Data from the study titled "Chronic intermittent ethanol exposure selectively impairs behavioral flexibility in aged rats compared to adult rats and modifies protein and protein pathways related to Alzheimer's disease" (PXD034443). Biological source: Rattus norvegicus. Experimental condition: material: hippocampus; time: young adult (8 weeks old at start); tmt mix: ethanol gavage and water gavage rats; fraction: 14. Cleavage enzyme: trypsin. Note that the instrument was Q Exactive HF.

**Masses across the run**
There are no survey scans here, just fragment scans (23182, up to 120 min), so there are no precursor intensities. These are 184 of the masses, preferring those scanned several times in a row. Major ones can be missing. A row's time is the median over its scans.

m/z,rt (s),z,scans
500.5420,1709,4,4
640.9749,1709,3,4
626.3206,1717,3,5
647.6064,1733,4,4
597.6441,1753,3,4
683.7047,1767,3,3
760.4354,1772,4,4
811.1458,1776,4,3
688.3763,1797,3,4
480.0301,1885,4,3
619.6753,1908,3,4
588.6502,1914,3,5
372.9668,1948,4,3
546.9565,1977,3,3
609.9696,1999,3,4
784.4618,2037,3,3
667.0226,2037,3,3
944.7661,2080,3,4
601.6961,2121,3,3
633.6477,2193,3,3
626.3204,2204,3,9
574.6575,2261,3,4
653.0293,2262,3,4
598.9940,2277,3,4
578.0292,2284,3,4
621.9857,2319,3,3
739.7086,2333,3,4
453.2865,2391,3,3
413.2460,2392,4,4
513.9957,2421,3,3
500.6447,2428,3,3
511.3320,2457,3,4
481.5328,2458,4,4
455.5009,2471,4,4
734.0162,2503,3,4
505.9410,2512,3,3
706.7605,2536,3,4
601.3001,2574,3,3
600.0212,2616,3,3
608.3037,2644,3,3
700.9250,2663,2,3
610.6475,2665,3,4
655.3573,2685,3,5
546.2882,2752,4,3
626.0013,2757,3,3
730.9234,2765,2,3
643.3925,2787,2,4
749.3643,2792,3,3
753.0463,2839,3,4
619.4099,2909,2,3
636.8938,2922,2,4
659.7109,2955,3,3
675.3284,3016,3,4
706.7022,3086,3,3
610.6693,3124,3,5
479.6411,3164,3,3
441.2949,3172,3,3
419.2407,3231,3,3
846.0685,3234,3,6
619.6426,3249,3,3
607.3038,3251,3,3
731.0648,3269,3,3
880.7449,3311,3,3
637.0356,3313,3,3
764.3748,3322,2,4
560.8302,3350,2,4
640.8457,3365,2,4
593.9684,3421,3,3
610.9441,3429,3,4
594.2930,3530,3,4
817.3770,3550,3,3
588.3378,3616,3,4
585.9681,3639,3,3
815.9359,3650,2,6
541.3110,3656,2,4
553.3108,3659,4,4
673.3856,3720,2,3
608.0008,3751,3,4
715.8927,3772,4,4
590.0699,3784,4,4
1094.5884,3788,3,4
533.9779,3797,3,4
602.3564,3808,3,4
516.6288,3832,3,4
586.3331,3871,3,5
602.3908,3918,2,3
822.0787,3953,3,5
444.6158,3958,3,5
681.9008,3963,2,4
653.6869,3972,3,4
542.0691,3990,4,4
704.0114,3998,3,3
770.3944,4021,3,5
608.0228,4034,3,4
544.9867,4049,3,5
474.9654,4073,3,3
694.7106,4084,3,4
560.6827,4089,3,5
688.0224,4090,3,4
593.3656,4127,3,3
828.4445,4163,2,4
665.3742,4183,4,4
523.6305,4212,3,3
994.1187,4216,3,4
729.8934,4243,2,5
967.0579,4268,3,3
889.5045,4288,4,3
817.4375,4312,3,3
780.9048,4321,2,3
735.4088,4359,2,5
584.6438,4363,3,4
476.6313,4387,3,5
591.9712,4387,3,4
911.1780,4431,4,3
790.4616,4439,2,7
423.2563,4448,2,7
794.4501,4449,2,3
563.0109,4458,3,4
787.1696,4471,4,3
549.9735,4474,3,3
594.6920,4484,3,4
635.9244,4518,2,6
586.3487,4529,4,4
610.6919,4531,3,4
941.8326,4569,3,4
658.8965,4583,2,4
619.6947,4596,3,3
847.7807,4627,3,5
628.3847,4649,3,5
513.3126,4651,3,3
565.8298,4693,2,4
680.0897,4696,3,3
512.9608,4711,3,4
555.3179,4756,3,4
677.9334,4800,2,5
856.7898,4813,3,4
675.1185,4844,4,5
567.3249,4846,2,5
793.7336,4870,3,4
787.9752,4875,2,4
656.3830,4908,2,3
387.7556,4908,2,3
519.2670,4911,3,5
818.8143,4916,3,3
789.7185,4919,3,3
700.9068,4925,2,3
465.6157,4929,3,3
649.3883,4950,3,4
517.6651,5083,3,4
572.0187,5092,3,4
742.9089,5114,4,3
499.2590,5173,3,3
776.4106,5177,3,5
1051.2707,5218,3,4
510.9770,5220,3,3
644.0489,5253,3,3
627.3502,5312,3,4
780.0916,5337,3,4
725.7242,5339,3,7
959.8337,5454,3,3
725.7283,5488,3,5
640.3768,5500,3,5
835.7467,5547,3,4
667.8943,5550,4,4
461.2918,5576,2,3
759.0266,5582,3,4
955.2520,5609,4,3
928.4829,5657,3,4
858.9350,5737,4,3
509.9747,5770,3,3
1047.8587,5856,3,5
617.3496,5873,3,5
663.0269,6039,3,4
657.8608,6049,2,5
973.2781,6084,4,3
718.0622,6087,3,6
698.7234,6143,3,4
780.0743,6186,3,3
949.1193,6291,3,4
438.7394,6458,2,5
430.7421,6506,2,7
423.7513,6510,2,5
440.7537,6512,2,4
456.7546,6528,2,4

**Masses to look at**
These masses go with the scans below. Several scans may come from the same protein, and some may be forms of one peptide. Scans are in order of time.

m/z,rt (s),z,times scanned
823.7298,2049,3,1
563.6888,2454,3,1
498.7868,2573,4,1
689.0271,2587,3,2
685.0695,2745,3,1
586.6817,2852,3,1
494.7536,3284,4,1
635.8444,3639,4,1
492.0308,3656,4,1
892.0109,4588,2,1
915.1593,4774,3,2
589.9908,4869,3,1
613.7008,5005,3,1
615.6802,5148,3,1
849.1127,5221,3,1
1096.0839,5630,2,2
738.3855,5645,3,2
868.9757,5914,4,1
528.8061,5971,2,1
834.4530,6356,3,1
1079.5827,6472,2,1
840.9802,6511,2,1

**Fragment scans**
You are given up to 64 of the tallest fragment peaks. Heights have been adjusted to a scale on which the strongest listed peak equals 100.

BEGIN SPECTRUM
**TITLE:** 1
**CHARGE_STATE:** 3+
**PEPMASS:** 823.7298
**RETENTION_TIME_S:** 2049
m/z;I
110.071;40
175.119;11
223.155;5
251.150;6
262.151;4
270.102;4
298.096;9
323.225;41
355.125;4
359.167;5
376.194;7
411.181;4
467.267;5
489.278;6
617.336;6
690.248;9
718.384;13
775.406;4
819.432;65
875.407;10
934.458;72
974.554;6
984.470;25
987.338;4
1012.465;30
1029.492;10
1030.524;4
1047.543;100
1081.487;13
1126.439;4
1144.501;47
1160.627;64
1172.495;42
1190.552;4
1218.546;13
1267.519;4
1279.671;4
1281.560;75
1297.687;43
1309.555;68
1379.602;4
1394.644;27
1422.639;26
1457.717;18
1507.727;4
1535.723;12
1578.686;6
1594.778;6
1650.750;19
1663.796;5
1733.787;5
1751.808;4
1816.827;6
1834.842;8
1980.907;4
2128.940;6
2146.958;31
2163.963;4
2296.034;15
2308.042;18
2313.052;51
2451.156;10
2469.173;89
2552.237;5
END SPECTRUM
Plausible peptides:
* [TMTpro]-AN[Ammonia-loss]GEESHC[Carbamidomethyl]HLIDTTQINSR: 0.70
* something unlisted: 0.30
Source protein: RAS guanyl-releasing protein 1 (Rasgrp1, Q9R1K8), if the peptide is right
Peak identities: 110.071 immonium H; 175.119 y1+; 223.155 int. HL-CO; 251.150 int. HL; 262.151 y2+; 270.102 int. HC[Carbamidomethyl]-CO; 298.096 int. HC[Carbamidomethyl]; 359.167 y3-NH3+; 376.194 y3+; 411.181 int. C[Carbamidomethyl]HL; 489.278 y4+; 617.336 y5+; 718.384 y6+; 819.432 y7+; 875.407 b6+; 934.458 y8+; 984.470 a7+; 1012.465 b7+; 1030.524 y9-NH3+; 1047.543 y9+; 1144.501 a8+; 1160.627 y10+; 1172.495 b8+; 1279.671 y11-H2O+; 1281.560 a9+; 1297.687 y11+; 1309.555 b9+; 1394.644 a10+; 1422.639 b10+; 1457.717 y12+; 1507.727 a11+; 1535.723 b11+; 1594.778 y13+; 1650.750 b12+; 1663.796 y14-H2O+; 1733.787 b13-H2O+; 1751.808 b13+; 1834.842 b14-H2O+; 1980.907 b15+; 2469.173 precursor+

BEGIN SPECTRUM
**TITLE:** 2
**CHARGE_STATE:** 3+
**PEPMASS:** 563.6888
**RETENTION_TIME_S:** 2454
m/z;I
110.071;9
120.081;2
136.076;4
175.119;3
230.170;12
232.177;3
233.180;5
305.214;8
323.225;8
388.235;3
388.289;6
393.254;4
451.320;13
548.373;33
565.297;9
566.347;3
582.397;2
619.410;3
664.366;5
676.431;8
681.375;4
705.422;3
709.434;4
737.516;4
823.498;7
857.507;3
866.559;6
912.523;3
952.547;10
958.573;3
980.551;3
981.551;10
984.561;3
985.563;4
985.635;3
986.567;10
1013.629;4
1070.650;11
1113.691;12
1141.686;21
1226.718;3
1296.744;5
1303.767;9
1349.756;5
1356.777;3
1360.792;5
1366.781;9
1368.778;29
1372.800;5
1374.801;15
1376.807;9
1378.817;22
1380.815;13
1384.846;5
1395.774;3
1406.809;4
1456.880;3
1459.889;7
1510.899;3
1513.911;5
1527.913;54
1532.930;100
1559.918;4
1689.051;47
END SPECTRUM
Plausible peptides:
* [TMTpro]-K[TMTpro]EFGAPK[TMTpro]: 0.99
Source protein: phosphoinositide 5-phosphatase (Synj1, A0A8I6AFG5)
Peak identities: 120.081 immonium F; 305.214 cleaved tag; 451.320 y1+; 548.373 y2+; 619.410 y3+; 676.431 y4+; 737.516 b1+; 823.498 y5+; 866.559 b2+; 952.547 y6+; 985.635 a3+; 1013.629 b3+; 1070.650 b4+; 1113.691 a5+; 1141.686 b5+; 1689.051 precursor+

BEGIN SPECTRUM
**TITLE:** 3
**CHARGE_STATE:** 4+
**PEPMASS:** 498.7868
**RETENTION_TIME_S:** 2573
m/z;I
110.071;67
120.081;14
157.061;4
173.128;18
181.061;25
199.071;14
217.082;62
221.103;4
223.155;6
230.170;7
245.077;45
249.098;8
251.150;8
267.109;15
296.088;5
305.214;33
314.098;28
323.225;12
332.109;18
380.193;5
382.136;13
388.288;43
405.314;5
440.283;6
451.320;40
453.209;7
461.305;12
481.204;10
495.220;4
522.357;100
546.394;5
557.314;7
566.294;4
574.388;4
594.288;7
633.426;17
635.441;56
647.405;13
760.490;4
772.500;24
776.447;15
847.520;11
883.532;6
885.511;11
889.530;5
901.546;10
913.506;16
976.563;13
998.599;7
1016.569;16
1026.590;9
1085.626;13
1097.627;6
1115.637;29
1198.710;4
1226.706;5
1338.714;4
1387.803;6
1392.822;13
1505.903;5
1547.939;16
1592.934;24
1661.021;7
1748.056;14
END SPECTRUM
Plausible peptides:
* DESLK[TMTpro]VDEHLAK[TMTpro]: 0.99
Source protein: Annexin A3 (Anxa3, P14669)
Peak identities: 110.071 immonium H; 217.082 a2+; 223.155 int. HL-CO; 245.077 b2+; 249.098 int. EH-H2O; 251.150 int. HL; 267.109 int. EH; 305.214 cleaved tag; 314.098 b3-H2O+; 332.109 b3+; 380.193 int. EHL; 382.136 int. DEH; 451.320 y1+; 481.204 int. VDEH; 495.220 int. DEHL; 522.357 y2+; 546.394 int. LK[TMTpro]; 633.426 int. SLK[TMTpro]; 635.441 y3+; 647.405 int. K[TMTpro]VD; 760.490 int. LK[TMTpro]VD; 772.500 y4+; 776.447 int. K[TMTpro]VDE; 883.532 y5-H2O+; 901.546 y5+; 976.563 b6+; 1016.569 y6+; 1097.627 y7-H2O+; 1115.637 y7+; 1547.939 y8+; 1661.021 y9+; 1748.056 y10+

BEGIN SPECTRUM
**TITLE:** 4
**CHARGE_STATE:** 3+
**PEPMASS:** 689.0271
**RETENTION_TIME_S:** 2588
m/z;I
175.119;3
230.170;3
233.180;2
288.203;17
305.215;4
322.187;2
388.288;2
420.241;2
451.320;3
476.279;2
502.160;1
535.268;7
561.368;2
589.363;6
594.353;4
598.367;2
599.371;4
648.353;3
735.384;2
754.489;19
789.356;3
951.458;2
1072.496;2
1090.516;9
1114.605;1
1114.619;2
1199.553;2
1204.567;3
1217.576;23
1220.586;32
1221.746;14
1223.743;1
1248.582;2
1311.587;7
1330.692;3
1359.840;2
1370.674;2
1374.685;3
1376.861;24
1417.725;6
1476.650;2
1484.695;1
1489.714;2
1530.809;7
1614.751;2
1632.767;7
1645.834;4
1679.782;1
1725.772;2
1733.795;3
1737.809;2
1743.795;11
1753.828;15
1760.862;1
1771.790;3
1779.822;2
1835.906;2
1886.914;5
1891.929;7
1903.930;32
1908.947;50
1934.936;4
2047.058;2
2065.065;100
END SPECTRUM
Plausible peptides:
* [TMTpro]-DDISSETSGDFRK[TMTpro]: 0.90
Source protein: Annexin A3 (Anxa3, P14669)
Peak identities: 305.215 cleaved tag; 420.241 b1+; 451.320 y1+; 535.268 b2+; 648.353 b3+; 735.384 b4+; 754.489 y3+; 951.458 b6+; 1114.619 y7+; 1311.587 b10+; 1330.692 y9+; 1417.725 y10+; 1530.809 y11+; 1614.751 b12+; 1645.834 y12+; 2065.065 precursor+

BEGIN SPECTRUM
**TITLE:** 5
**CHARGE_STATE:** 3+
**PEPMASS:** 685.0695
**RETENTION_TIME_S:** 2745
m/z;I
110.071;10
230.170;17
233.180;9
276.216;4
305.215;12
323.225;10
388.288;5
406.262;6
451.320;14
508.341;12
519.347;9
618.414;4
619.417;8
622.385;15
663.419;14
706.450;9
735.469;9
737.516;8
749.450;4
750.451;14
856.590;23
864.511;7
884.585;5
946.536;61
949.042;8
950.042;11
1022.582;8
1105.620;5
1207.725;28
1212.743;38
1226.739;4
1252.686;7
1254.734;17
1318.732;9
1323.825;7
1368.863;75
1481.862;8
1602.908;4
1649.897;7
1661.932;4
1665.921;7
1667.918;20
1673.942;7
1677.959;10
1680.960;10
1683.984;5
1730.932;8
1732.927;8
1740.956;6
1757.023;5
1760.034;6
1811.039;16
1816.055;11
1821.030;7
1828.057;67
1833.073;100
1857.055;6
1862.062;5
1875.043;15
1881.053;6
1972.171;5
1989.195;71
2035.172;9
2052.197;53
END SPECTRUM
Plausible peptides:
* [TMTpro]-K[TMTpro]FM[Oxidation]GTELNGK[TMTpro]: 0.90
Source protein: D-3-phosphoglycerate dehydrogenase (Phgdh, O08651)
Peak identities: 305.215 cleaved tag; 451.320 y1+; 508.341 y2+; 622.385 y3+; 735.469 y4+; 737.516 b1+; 856.590 a2+; 864.511 y5+; 884.585 b2+; 1022.582 y7+; 1105.620 y8-CH4SO+; 1252.686 y9-CH4SO+; 1254.734 b6-CH4SO+; 1318.732 b6+; 1481.862 b8-CH4SO+

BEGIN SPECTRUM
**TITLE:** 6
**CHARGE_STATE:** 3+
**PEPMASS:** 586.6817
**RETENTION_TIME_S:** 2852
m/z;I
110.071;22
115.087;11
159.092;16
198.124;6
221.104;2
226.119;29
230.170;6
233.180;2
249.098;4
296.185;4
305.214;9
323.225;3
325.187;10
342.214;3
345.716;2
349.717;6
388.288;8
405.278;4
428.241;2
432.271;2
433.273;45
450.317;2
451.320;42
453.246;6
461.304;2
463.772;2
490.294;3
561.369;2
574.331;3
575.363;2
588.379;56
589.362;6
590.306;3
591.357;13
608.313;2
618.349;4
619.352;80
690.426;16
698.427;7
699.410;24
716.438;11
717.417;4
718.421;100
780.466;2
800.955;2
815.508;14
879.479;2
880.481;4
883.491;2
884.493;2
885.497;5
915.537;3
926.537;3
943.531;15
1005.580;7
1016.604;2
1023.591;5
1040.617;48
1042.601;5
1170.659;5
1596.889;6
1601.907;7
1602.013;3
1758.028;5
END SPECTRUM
Plausible peptides:
* [TMTpro]-QWVPQVQHK[TMTpro]: 0.99
Source protein: Similar to CLIP-170-related protein (Predicted) (Clip3, A6J9W1)
Peak identities: 110.071 immonium H; 159.092 immonium W; 198.124 int. PQ-CO; 226.119 int. PQ; 305.214 cleaved tag; 325.187 int. VPQ; 405.278 a1+; 433.273 b1+; 451.320 y1+; 453.246 int. PQVQ; 463.772 y5-NH3++; 588.379 y2+; 590.306 int. PQVQH; 591.357 a2+; 619.352 b2+; 690.426 a3+; 698.427 y3-H2O+; 699.410 y3-NH3+; 716.438 y3+; 718.421 b3+; 815.508 y4+; 915.537 a5+; 926.537 y5-NH3+; 943.531 b5+; 1023.591 y6-NH3+; 1040.617 y6+; 1042.601 b6+; 1170.659 b7+; 1758.028 precursor+

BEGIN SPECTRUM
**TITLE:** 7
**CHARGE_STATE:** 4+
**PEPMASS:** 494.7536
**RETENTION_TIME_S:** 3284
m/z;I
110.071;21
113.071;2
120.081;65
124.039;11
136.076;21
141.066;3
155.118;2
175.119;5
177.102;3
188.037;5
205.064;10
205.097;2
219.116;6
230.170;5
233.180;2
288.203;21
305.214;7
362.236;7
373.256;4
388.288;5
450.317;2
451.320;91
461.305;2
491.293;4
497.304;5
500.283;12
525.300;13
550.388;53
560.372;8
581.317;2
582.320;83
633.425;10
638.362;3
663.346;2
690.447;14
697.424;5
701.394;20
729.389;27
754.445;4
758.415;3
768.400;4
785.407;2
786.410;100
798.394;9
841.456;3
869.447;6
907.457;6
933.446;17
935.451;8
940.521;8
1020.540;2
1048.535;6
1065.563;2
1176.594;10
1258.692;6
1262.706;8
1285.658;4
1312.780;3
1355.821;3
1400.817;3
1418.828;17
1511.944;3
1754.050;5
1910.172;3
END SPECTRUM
Plausible peptides:
* [TMTpro]-WFC[Carbamidomethyl]HIQHYPDIR: 0.99
Source protein: Eukaryotic translation elongation factor 1 epsilon-1 (Eef1e1, A0A8I6AE61)
Peak identities: 110.071 immonium H; 120.081 immonium F; 136.076 immonium Y; 175.119 y1+; 288.203 y2+; 305.214 cleaved tag; 491.293 b1+; 500.283 y4+; 638.362 b2+; 663.346 y5+; 798.394 b3+; 907.457 a4+; 935.451 b4+; 1020.540 a5+; 1048.535 b5+; 1176.594 b6+

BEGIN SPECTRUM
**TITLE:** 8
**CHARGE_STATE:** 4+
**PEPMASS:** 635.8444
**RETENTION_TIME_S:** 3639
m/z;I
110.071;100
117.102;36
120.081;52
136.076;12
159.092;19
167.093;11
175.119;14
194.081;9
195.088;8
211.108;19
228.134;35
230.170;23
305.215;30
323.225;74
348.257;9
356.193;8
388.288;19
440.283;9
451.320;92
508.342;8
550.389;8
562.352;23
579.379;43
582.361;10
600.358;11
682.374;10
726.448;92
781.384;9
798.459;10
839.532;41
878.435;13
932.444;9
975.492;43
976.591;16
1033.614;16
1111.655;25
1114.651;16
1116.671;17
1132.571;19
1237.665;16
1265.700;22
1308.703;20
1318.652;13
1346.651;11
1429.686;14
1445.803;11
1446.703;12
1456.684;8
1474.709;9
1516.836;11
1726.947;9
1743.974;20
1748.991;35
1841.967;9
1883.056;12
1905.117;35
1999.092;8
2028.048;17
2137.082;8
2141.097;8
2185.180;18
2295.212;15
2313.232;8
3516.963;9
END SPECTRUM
Plausible peptides:
* [TMTpro]-VQQWDSQVTMGHLFQK[TMTpro]: 0.99
Source protein: Active breakpoint cluster region-related protein (Abr, A0A0G2JTR4)
Peak identities: 110.071 immonium H; 120.081 immonium F; 159.092 immonium W; 305.215 cleaved tag; 451.320 y1+; 562.352 y2-NH3+; 579.379 y2+; 726.448 y3+; 839.532 y4+; 976.591 y5+; 1033.614 y6+; 1265.700 y8+; 2137.082 y15+

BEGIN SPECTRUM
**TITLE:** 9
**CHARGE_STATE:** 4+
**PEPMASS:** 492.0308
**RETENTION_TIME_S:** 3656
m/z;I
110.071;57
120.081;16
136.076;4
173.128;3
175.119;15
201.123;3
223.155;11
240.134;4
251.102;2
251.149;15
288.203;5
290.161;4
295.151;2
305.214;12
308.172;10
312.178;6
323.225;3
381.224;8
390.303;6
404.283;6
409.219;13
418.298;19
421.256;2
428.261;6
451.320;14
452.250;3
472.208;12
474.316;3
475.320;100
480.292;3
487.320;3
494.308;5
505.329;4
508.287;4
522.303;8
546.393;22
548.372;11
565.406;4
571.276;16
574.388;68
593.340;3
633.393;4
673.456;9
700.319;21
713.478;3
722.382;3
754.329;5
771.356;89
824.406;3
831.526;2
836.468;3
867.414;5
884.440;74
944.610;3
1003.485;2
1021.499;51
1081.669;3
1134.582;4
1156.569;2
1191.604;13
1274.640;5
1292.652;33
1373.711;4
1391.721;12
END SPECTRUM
Plausible peptides:
* [TMTpro]-LGVVTGLHLAEVC[Carbamidomethyl]HR: 0.99
Source protein: Natural resistance-associated macrophage protein 2 (Slc11a2, O54902)
Peak identities: 110.071 immonium H; 173.128 int. VT-CO; 175.119 y1+; 201.123 int. VT; 223.155 int. LH-CO; 251.149 int. LH; 295.151 y2-NH3+; 305.214 cleaved tag; 308.172 int. GLH; 312.178 y2+; 390.303 a1+; 409.219 int. TGLH; 418.298 b1+; 421.256 int. GLHL; 472.208 y3+; 475.320 b2+; 546.393 a3+; 571.276 y4+; 574.388 b3+; 633.393 b10++; 673.456 b4+; 700.319 y5+; 754.329 y6-NH3+; 771.356 y6+; 831.526 b6+; 867.414 y7-NH3+; 884.440 y7+; 944.610 b7+; 1003.485 y8-H2O+; 1021.499 y8+; 1081.669 b8+; 1134.582 y9+; 1191.604 y10+; 1274.640 y11-H2O+; 1292.652 y11+; 1373.711 y12-H2O+; 1391.721 y12+

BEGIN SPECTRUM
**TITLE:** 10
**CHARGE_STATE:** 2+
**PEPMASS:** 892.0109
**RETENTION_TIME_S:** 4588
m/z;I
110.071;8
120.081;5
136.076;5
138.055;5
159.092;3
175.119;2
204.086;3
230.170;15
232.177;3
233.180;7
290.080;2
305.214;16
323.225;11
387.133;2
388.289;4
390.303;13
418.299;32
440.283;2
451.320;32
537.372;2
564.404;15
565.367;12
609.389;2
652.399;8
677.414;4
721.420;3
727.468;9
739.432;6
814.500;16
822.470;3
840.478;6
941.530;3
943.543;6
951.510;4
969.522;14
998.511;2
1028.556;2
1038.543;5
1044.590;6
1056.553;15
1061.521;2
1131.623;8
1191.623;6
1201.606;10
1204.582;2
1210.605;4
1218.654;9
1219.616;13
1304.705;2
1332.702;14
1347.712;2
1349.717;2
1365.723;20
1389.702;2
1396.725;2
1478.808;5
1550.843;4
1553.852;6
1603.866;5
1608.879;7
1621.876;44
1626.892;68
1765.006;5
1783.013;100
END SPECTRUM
Plausible peptides:
* [TMTpro]-IFSSTESYLK[TMTpro]: 0.99
Source protein: Nuclear cap-binding protein subunit 1 (Ncbp1, Q56A27)
Peak identities: 120.081 immonium F; 136.076 immonium Y; 305.214 cleaved tag; 390.303 a1+; 418.299 b1+; 451.320 y1+; 537.372 a2+; 564.404 y2+; 565.367 b2+; 652.399 b3+; 721.420 b4-H2O+; 727.468 y3+; 739.432 b4+; 814.500 y4+; 822.470 b5-H2O+; 840.478 b5+; 941.530 a6+; 943.543 y5+; 951.510 b6-H2O+; 969.522 b6+; 1028.556 a7+; 1038.543 b7-H2O+; 1044.590 y6+; 1056.553 b7+; 1131.623 y7+; 1191.623 a8+; 1201.606 b8-H2O+; 1218.654 y8+; 1219.616 b8+; 1304.705 a9+; 1332.702 b9+; 1347.712 y9-H2O+; 1365.723 y9+; 1783.013 precursor+

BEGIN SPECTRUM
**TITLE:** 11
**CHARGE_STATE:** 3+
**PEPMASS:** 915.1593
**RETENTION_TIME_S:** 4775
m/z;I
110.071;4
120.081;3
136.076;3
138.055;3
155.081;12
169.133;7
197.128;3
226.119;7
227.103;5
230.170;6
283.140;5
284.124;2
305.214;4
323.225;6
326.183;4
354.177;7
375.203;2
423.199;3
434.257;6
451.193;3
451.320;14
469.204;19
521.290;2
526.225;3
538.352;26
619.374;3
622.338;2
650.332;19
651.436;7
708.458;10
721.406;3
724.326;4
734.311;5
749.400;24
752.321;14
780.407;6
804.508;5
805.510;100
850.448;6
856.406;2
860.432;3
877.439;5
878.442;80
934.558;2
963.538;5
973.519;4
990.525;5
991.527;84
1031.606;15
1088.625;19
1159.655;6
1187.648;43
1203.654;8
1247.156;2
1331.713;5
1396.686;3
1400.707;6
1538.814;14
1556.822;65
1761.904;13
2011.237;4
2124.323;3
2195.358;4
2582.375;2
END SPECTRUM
Plausible peptides:
* [TMTpro]-ESEVELPVPGAGADGPEPGLSK[TMTpro]: 0.99
Source protein: RNA binding protein fox-1 homolog 2 (Rbfox2, A1A5R1)
Peak identities: 155.081 int. PG; 169.133 int. PV-CO; 197.128 int. PV; 226.119 int. PGA; 227.103 int. PE; 283.140 int. PGAG; 284.124 int. GPE; 305.214 cleaved tag; 354.177 int. PGAGA; 434.257 b1+; 451.320 y1+; 469.204 int. PGAGAD; 521.290 b2+; 538.352 y2+; 622.338 a3+; 650.332 b3+; 651.436 y3+; 708.458 y4+; 721.406 a4+; 749.400 b4+; 805.510 y5+; 850.448 a5+; 860.432 b5-H2O+; 878.442 b5+; 934.558 y6+; 963.538 a6+; 973.519 b6-H2O+; 991.527 b6+; 1031.606 y7+; 1088.625 y8+; 1159.655 a8+; 1187.648 b8+; 1203.654 y9+; 1331.713 y11+; 1538.814 y14-H2O+; 1556.822 y14+

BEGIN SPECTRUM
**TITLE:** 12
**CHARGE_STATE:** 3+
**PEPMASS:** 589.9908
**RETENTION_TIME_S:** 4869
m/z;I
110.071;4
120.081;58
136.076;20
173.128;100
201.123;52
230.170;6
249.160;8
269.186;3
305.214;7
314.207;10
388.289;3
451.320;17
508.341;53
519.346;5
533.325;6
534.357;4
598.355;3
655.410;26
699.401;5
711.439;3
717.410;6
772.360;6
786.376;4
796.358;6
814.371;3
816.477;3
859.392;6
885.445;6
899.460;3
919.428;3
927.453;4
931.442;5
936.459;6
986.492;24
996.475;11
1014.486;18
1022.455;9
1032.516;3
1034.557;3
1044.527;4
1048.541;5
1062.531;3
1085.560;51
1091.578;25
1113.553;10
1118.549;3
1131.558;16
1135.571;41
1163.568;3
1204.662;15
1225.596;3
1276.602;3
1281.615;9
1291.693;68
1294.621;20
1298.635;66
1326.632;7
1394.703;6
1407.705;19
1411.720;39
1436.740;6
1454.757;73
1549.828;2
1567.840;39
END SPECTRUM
Plausible peptides: unassigned

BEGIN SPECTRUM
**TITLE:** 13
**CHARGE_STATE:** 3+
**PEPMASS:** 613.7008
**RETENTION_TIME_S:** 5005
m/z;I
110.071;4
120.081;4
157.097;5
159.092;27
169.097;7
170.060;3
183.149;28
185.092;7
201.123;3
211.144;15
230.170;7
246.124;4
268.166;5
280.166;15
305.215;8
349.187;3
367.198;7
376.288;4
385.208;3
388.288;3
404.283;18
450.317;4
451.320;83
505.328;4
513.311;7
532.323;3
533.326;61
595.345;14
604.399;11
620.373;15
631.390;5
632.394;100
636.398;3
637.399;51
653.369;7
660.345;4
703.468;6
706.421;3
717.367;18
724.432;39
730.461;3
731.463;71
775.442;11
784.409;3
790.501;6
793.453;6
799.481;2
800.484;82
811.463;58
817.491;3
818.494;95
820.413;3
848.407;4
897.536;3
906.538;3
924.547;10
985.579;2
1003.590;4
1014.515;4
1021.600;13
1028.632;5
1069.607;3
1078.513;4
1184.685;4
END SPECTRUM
Plausible peptides:
* [TMTpro]-VEVVSPLSSWK[TMTpro]: 0.99
Source protein: GPI-anchor transamidase component PIGU (Pigu, Q8CHJ1)
Peak identities: 157.097 int. SP-CO; 159.092 immonium W; 183.149 int. PL-CO; 185.092 int. SP; 201.123 int. LS; 211.144 int. PL; 305.215 cleaved tag; 376.288 a1+; 385.208 int. SPLS; 404.283 b1+; 451.320 y1+; 505.328 a2+; 533.326 b2+; 595.345 y8-H2O++; 604.399 a3+; 620.373 y2-NH3+; 632.394 b3+; 637.399 y2+; 703.468 a4+; 706.421 y3-H2O+; 724.432 y3+; 731.463 b4+; 790.501 a5+; 793.453 y4-H2O+; 800.484 b5-H2O+; 811.463 y4+; 818.494 b5+; 897.536 b6-H2O+; 906.538 y5-H2O+; 924.547 y5+; 1003.590 y6-H2O+; 1021.600 y6+; 1028.632 b7+; 1184.685 b9-H2O+

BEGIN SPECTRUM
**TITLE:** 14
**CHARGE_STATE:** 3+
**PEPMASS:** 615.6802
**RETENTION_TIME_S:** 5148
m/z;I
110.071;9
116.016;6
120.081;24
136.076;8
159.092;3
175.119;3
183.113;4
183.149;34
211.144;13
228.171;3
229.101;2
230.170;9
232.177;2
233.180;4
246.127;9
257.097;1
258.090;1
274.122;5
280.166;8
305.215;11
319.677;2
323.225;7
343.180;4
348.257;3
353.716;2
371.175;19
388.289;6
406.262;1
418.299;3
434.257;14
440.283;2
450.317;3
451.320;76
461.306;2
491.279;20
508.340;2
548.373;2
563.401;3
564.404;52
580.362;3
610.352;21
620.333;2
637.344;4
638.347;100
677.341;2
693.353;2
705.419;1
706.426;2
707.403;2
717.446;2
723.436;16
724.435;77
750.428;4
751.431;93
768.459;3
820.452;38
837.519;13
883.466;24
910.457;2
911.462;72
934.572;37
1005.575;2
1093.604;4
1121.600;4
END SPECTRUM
Plausible peptides:
* [TMTpro]-EGFLC[Carbamidomethyl]PLC[Carbamidomethyl]LK[TMTpro]: 0.99
Source protein: Rabenosyn, RAB effector (Rbsn, D3ZL11)
Peak identities: 120.081 immonium F; 183.149 int. PL-CO; 211.144 int. PL; 246.127 int. LC[Carbamidomethyl]-CO; 258.090 int. C[Carbamidomethyl]P; 274.122 int. LC[Carbamidomethyl]; 305.215 cleaved tag; 371.175 int. LC[Carbamidomethyl]P; 406.262 a1+; 434.257 b1+; 451.320 y1+; 491.279 b2+; 564.404 y2+; 610.352 a3+; 620.333 b3-H2O+; 638.347 b3+; 706.426 y3-H2O+; 707.403 y3-NH3+; 723.436 a4+; 724.435 y3+; 751.431 b4+; 837.519 y4+; 883.466 a5+; 911.462 b5+; 934.572 y5+; 1093.604 a7+; 1121.600 b7+

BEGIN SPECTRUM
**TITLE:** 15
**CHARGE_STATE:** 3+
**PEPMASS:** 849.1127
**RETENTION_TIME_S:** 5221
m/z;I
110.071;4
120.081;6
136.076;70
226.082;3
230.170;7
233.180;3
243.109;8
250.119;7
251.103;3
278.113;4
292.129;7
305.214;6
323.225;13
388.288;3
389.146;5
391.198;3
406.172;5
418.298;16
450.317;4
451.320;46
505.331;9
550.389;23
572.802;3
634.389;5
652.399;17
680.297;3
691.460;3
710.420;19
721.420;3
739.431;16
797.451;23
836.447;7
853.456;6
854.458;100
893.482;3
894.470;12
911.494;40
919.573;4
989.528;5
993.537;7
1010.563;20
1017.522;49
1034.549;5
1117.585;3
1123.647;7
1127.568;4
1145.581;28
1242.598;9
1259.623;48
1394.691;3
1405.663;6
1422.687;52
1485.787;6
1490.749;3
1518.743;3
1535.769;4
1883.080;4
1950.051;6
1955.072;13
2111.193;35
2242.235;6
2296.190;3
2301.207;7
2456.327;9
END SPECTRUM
Plausible peptides:
* [TMTpro]-ISFSDYQNYLVNSC[Carbamidomethyl]VK[TMTpro]: 0.99
Source protein: RAS guanyl-releasing protein 1 (Rasgrp1, Q9R1K8)
Peak identities: 120.081 immonium F; 136.076 immonium Y; 243.109 int. QN; 250.119 int. NY-CO; 278.113 int. NY; 292.129 int. YQ; 305.214 cleaved tag; 391.198 int. NYL; 406.172 int. YQN; 418.298 b1+; 451.320 y1+; 505.331 b2+; 550.389 y2+; 634.389 b3-H2O+; 652.399 b3+; 710.420 y3+; 721.420 b4-H2O+; 739.431 b4+; 797.451 y4+; 836.447 b5-H2O+; 854.458 b5+; 893.482 y5-H2O+; 894.470 y5-NH3+; 911.494 y5+; 989.528 a6+; 993.537 y6-NH3+; 1010.563 y6+; 1017.522 b6+; 1117.585 a7+; 1123.647 y7+; 1127.568 b7-H2O+; 1145.581 b7+; 1242.598 b8-NH3+; 1259.623 b8+; 1394.691 a9+; 1405.663 b9-NH3+; 1422.687 b9+; 1518.743 b10-NH3+; 1535.769 b10+

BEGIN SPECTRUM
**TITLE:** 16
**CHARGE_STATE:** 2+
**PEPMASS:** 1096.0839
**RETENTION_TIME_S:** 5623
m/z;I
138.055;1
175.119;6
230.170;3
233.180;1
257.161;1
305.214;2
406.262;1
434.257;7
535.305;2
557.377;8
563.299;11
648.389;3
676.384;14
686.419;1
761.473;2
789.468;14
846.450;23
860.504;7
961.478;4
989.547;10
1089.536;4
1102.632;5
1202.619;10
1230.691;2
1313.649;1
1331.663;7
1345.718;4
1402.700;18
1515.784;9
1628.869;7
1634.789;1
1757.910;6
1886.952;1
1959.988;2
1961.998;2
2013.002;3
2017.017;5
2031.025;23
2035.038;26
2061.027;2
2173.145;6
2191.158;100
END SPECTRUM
Plausible peptides:
* [TMTpro]-EELIAELQDC[Carbamidomethyl]EGLIVR: 0.99
Source protein: D-3-phosphoglycerate dehydrogenase (Phgdh, O08651)
Peak identities: 175.119 y1+; 257.161 y2-NH3+; 305.214 cleaved tag; 406.262 a1+; 434.257 b1+; 535.305 a2+; 557.377 y5+; 563.299 b2+; 648.389 a3+; 676.384 b3+; 686.419 y6+; 761.473 a4+; 789.468 b4+; 846.450 y7+; 860.504 b5+; 961.478 y8+; 989.547 b6+; 1089.536 y9+; 1102.632 b7+; 1202.619 y10+; 1230.691 b8+; 1313.649 y11-H2O+; 1331.663 y11+; 1345.718 b9+; 1402.700 y12+; 1515.784 y13+; 1628.869 y14+; 1634.789 b11+; 1757.910 y15+; 2191.158 precursor+

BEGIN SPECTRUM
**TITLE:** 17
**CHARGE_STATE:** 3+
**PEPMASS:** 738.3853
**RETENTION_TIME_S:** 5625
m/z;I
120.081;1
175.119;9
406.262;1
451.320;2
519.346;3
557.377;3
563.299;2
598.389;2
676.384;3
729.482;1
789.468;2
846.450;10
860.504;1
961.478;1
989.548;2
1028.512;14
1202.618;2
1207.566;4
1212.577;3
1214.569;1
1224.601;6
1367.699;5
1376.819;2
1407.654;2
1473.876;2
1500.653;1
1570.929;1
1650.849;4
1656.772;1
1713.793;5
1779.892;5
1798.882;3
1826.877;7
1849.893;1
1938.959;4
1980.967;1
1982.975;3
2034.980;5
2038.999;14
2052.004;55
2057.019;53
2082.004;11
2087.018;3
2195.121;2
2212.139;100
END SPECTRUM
Relative to scan 16, this peptide measures about 21.98 Da heavier. Recurring here: scan 16's b3+, b4+, b5+, y1+, y5+, y7+, y8+ and y10+. Moved by the same mass: scan 16's b9+ to 1367.699, b11+ to 1656.772, y14+ to 1650.849, y15+ to 1779.892.
Plausible peptides:
* [TMTpro]-EELIAELQDC[Carbamidomethyl]EGLIVR + a sodium ion in place of a proton (+21.982 Da) (site open): 0.90
Source protein: D-3-phosphoglycerate dehydrogenase (Phgdh, O08651)
Peak identities: 175.119 y1+; 406.262 a1+; 557.377 y5+; 563.299 b2+; 676.384 b3+; 789.468 b4+; 846.450 y7+; 860.504 b5+; 961.478 y8+; 1202.618 y10+; 1367.699 b9+; 1407.654 y12-NH3+; 1650.849 y14+; 1656.772 b11+; 1713.793 b12+; 1779.892 y15+; 1798.882 a13+; 1826.877 b13+

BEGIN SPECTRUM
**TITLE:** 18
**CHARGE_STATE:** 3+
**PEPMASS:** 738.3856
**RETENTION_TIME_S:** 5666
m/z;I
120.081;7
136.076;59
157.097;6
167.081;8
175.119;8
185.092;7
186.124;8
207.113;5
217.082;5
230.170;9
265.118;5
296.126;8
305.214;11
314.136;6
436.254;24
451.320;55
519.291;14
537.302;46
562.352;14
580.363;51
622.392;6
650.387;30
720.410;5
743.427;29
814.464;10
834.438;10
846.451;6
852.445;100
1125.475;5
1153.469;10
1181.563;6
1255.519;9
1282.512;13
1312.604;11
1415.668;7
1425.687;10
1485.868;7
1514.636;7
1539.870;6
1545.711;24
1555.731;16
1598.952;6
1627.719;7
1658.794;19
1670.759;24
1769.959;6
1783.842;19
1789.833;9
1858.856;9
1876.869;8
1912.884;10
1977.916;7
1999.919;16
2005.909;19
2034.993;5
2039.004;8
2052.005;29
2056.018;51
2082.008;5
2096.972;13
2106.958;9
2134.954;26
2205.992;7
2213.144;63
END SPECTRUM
Plausible peptides: not identified

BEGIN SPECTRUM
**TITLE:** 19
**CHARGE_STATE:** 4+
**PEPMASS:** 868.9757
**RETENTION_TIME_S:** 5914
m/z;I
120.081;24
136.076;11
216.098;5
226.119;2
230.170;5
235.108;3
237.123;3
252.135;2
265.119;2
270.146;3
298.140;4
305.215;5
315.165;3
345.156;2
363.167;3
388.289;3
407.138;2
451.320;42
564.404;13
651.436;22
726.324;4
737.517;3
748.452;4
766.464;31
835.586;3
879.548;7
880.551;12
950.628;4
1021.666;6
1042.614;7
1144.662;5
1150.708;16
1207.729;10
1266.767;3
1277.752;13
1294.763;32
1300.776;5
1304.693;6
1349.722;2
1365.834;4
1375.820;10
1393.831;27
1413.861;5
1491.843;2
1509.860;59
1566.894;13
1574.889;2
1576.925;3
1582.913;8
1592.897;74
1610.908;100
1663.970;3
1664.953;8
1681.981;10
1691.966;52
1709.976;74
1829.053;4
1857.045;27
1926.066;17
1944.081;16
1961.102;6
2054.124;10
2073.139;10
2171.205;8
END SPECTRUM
Plausible peptides:
* [TMTpro]-K[TMTpro]VNAEGSVDTVFSQVC[Carbamidomethyl]TYLDSLK[TMTpro]: 0.99
Source protein: Adenylate kinase isoenzyme 1 (Ak1, P39069)
Peak identities: 120.081 immonium F; 136.076 immonium Y; 216.098 int. SQ; 235.108 int. FS; 237.123 int. TY-CO; 265.119 int. TY; 305.215 cleaved tag; 315.165 int. SQV; 345.156 int. FSQ-H2O; 363.167 int. FSQ; 451.320 y1+; 564.404 y2+; 651.436 y3+; 737.517 b1+; 748.452 y4-H2O+; 766.464 y4+; 879.548 y5+; 950.628 b3+; 1021.666 b4+; 1042.614 y6+; 1150.708 b5+; 1207.729 b6+; 1266.767 a7+; 1294.763 b7+; 1365.834 a8+; 1375.820 b8-H2O+; 1393.831 b8+; 1491.843 b9-NH3+; 2054.124 b14-NH3+

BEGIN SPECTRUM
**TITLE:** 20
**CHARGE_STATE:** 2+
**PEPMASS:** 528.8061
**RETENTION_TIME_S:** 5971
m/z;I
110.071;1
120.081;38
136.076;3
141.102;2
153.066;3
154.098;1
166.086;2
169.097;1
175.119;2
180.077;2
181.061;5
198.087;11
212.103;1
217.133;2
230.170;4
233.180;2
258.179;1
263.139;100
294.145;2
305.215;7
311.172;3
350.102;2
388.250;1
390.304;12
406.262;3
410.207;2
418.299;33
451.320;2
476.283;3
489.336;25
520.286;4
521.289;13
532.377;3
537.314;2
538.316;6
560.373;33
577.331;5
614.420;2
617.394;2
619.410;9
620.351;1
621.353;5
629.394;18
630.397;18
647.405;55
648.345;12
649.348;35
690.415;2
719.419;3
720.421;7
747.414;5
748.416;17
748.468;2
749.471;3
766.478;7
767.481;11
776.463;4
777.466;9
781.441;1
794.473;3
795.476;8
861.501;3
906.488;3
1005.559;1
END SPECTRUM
Plausible peptides:
* [TMTpro]-IAASFPF: 0.98
Source protein: RAS guanyl-releasing protein 1 (Rasgrp1, Q9R1K8)
Peak identities: 120.081 immonium F; 166.086 y1+; 263.139 y2+; 305.215 cleaved tag; 390.304 a1+; 410.207 y3+; 418.299 b1+; 489.336 b2+; 532.377 a3+; 560.373 b3+; 619.410 a4+; 629.394 b4-H2O+; 647.405 b4+; 766.478 a5+; 776.463 b5-H2O+; 794.473 b5+

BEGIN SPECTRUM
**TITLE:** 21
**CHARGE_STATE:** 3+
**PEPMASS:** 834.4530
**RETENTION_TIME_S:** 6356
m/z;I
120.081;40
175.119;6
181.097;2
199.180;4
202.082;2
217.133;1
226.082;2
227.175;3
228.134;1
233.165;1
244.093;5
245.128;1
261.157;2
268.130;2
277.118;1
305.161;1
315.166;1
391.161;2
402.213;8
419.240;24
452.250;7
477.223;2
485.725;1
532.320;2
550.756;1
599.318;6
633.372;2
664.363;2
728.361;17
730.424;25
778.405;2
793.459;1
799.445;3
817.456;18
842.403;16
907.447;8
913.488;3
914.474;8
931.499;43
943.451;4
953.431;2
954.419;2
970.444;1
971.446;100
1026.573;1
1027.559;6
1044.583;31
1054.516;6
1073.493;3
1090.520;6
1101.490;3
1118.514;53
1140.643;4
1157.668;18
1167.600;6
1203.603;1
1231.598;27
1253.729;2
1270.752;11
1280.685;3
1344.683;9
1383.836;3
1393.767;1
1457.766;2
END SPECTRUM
Plausible peptides:
* [TMTpro]-M[Oxidation]FENEFLLLLNSPTIPFR: 0.99
Source protein: Active breakpoint cluster region-related protein (Abr, A0A0G2JTR4)
Peak identities: 120.081 immonium F; 175.119 y1+; 199.180 int. LL-CO; 202.082 int. NS; 217.133 int. PF-CO; 226.082 int. EN-H2O; 227.175 int. LL; 228.134 int. LN; 244.093 int. EN; 245.128 int. PF; 277.118 int. FE; 305.161 y2-NH3+; 315.166 int. LNS; 391.161 int. FEN; 402.213 y3-NH3+; 419.240 y3+; 452.250 b1+; 532.320 y4+; 599.318 b2+; 633.372 y5+; 664.363 b3-CH4SO+; 728.361 b3+; 730.424 y6+; 778.405 b4-CH4SO+; 799.445 y7-H2O+; 817.456 y7+; 842.403 b4+; 907.447 b5-CH4SO+; 913.488 y8-H2O+; 914.474 y8-NH3+; 931.499 y8+; 943.451 a5+; 953.431 b5-H2O+; 954.419 b5-NH3+; 971.446 b5+; 1026.573 y9-H2O+; 1027.559 y9-NH3+; 1044.583 y9+; 1054.516 b6-CH4SO+; 1090.520 a6+; 1101.490 b6-NH3+; 1118.514 b6+; 1140.643 y10-NH3+; 1157.668 y10+; 1167.600 b7-CH4SO+; 1203.603 a7+; 1231.598 b7+; 1253.729 y11-NH3+; 1270.752 y11+; 1280.685 b8-CH4SO+; 1344.683 b8+; 1383.836 y12+; 1393.767 b9-CH4SO+; 1457.766 b9+

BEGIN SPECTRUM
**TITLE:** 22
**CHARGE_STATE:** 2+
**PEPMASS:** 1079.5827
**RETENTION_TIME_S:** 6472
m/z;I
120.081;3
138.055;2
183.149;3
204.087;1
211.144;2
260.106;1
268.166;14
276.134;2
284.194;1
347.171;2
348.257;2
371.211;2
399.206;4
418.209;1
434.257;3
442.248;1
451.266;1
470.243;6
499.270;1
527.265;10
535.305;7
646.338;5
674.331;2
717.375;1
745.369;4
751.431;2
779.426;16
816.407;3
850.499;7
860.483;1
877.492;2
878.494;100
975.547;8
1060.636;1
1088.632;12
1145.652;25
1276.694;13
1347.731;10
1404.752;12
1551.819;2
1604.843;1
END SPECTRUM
Plausible peptides:
* [TMTpro]-ETPFVPIGMAGFAAIVAY: 0.99
Source protein: HIG1 domain family member 1A, mitochondrial (Higd1a, Q8VH49)
Peak identities: 120.081 immonium F; 183.149 int. PI-CO; 211.144 int. PI; 260.106 int. GMA; 268.166 int. PIG; 276.134 int. AGF; 347.171 int. AGFA; 399.206 int. PIGM; 434.257 b1+; 470.243 int. PIGMA; 527.265 int. PIGMAG; 535.305 b2+; 751.431 a4+; 779.426 b4+; 850.499 a5+; 860.483 b5-H2O+; 878.494 b5+; 975.547 b6+; 1060.636 a7+; 1088.632 b7+; 1145.652 b8+; 1276.694 b9+; 1347.731 b10+; 1404.752 b11+; 1551.819 b12+; 1604.843 b13-H2O+

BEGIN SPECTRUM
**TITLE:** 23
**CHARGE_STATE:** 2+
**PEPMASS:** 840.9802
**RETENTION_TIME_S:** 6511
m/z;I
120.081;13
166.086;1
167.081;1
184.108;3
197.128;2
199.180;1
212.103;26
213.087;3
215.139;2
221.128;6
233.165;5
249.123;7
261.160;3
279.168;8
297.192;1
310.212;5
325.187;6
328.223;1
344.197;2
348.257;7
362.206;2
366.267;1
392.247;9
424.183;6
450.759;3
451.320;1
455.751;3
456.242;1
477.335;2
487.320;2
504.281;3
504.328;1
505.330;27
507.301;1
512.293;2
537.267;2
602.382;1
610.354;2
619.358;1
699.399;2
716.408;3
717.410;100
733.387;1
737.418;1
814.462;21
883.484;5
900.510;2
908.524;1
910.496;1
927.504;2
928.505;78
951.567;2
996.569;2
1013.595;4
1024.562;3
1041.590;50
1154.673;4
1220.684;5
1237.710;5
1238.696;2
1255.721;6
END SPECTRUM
Plausible peptides:
* [TMTpro]-SLPDPNLITFLF: 0.99
Source protein: Active breakpoint cluster region-related protein (Abr, A0A0G2JTR4)
Peak identities: 120.081 immonium F; 166.086 y1+; 184.108 int. PN-CO; 197.128 int. IT-H2O; 212.103 int. PN; 213.087 int. PD; 215.139 int. IT; 221.128 int. TF-CO; 249.123 int. TF; 261.160 y2-H2O+; 279.168 y2+; 310.212 int. LIT-H2O; 325.187 int. PNL; 328.223 int. LIT; 344.197 int. ITF-H2O; 362.206 int. ITF; 392.247 b1+; 424.183 int. PDPN; 477.335 a2+; 487.320 b2-H2O+; 505.330 b2+; 537.267 int. PDPNL; 602.382 b3+; 699.399 b4-H2O+; 717.410 b4+; 814.462 b5+; 900.510 a6+; 910.496 b6-H2O+; 928.505 b6+; 1013.595 a7+; 1024.562 b7-NH3+; 1041.590 b7+; 1154.673 b8+; 1237.710 b9-H2O+; 1238.696 b9-NH3+; 1255.721 b9+

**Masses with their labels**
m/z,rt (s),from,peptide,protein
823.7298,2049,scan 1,[TMTpro]-AN[Ammonia-loss]GEESHC[Carbamidomethyl]HLIDTTQINSR (uncertain),"Rasgrp1, if the peptide is right"
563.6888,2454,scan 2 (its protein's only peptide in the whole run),[TMTpro]-K[TMTpro]EFGAPK[TMTpro],Synj1 (rests on one peptide)
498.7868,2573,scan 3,DESLK[TMTpro]VDEHLAK[TMTpro],Anxa3
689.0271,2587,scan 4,[TMTpro]-DDISSETSGDFRK[TMTpro],Anxa3
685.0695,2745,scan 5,[TMTpro]-K[TMTpro]FM[Oxidation]GTELNGK[TMTpro],Phgdh
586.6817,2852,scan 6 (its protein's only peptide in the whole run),[TMTpro]-QWVPQVQHK[TMTpro],Clip3 (rests on one peptide)
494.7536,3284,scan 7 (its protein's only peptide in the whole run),[TMTpro]-WFC[Carbamidomethyl]HIQHYPDIR,Eef1e1 (rests on one peptide)
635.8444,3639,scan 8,[TMTpro]-VQQWDSQVTMGHLFQK[TMTpro],Abr
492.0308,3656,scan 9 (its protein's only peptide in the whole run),[TMTpro]-LGVVTGLHLAEVC[Carbamidomethyl]HR,Slc11a2 (rests on one peptide)
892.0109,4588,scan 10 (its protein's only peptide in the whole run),[TMTpro]-IFSSTESYLK[TMTpro],Ncbp1 (rests on one peptide)
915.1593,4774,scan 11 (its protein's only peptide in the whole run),[TMTpro]-ESEVELPVPGAGADGPEPGLSK[TMTpro],Rbfox2 (rests on one peptide)
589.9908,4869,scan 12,unknown,-
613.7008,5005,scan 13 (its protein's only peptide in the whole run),[TMTpro]-VEVVSPLSSWK[TMTpro],Pigu (rests on one peptide)
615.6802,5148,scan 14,[TMTpro]-EGFLC[Carbamidomethyl]PLC[Carbamidomethyl]LK[TMTpro],Rbsn
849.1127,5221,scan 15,[TMTpro]-ISFSDYQNYLVNSC[Carbamidomethyl]VK[TMTpro],Rasgrp1
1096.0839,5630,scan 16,[TMTpro]-EELIAELQDC[Carbamidomethyl]EGLIVR,Phgdh
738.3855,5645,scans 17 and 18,"[TMTpro]-EELIAELQDC[Carbamidomethyl]EGLIVR and a sodium ion in place of a proton (+21.982 Da), position not fixed by the fragments",Phgdh
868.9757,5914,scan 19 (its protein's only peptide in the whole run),[TMTpro]-K[TMTpro]VNAEGSVDTVFSQVC[Carbamidomethyl]TYLDSLK[TMTpro],Ak1 (rests on one peptide)
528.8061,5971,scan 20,[TMTpro]-IAASFPF,Rasgrp1
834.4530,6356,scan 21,[TMTpro]-M[Oxidation]FENEFLLLLNSPTIPFR,Abr
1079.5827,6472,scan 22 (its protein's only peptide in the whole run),[TMTpro]-ETPFVPIGMAGFAAIVAY,Higd1a (rests on one peptide)
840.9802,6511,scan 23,[TMTpro]-SLPDPNLITFLF,Abr

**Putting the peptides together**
- Scans 3 and 4: 2 peptides of Annexin A3 (Anxa3, P14669). These scans cover residues 143-155 and 166-177 of its 324 residues.
- Scans 5, 16 and 17: 2 peptides of D-3-phosphoglycerate dehydrogenase (Phgdh, O08651). These scans cover residues 39-54 and 137-146 of its 533 residues.
- Scans 8, 21 and 23: 3 peptides of Active breakpoint cluster region-related protein (Abr, A0A0G2JTR4). These scans cover residues 161-176, 411-428 and 763-774 of its 859 residues.
- Scans 15 and 20: 2 peptides of RAS guanyl-releasing protein 1 (Rasgrp1, Q9R1K8). These scans cover residues 224-239 and 498-504 of its 795 residues. Scan 1 may belong here too.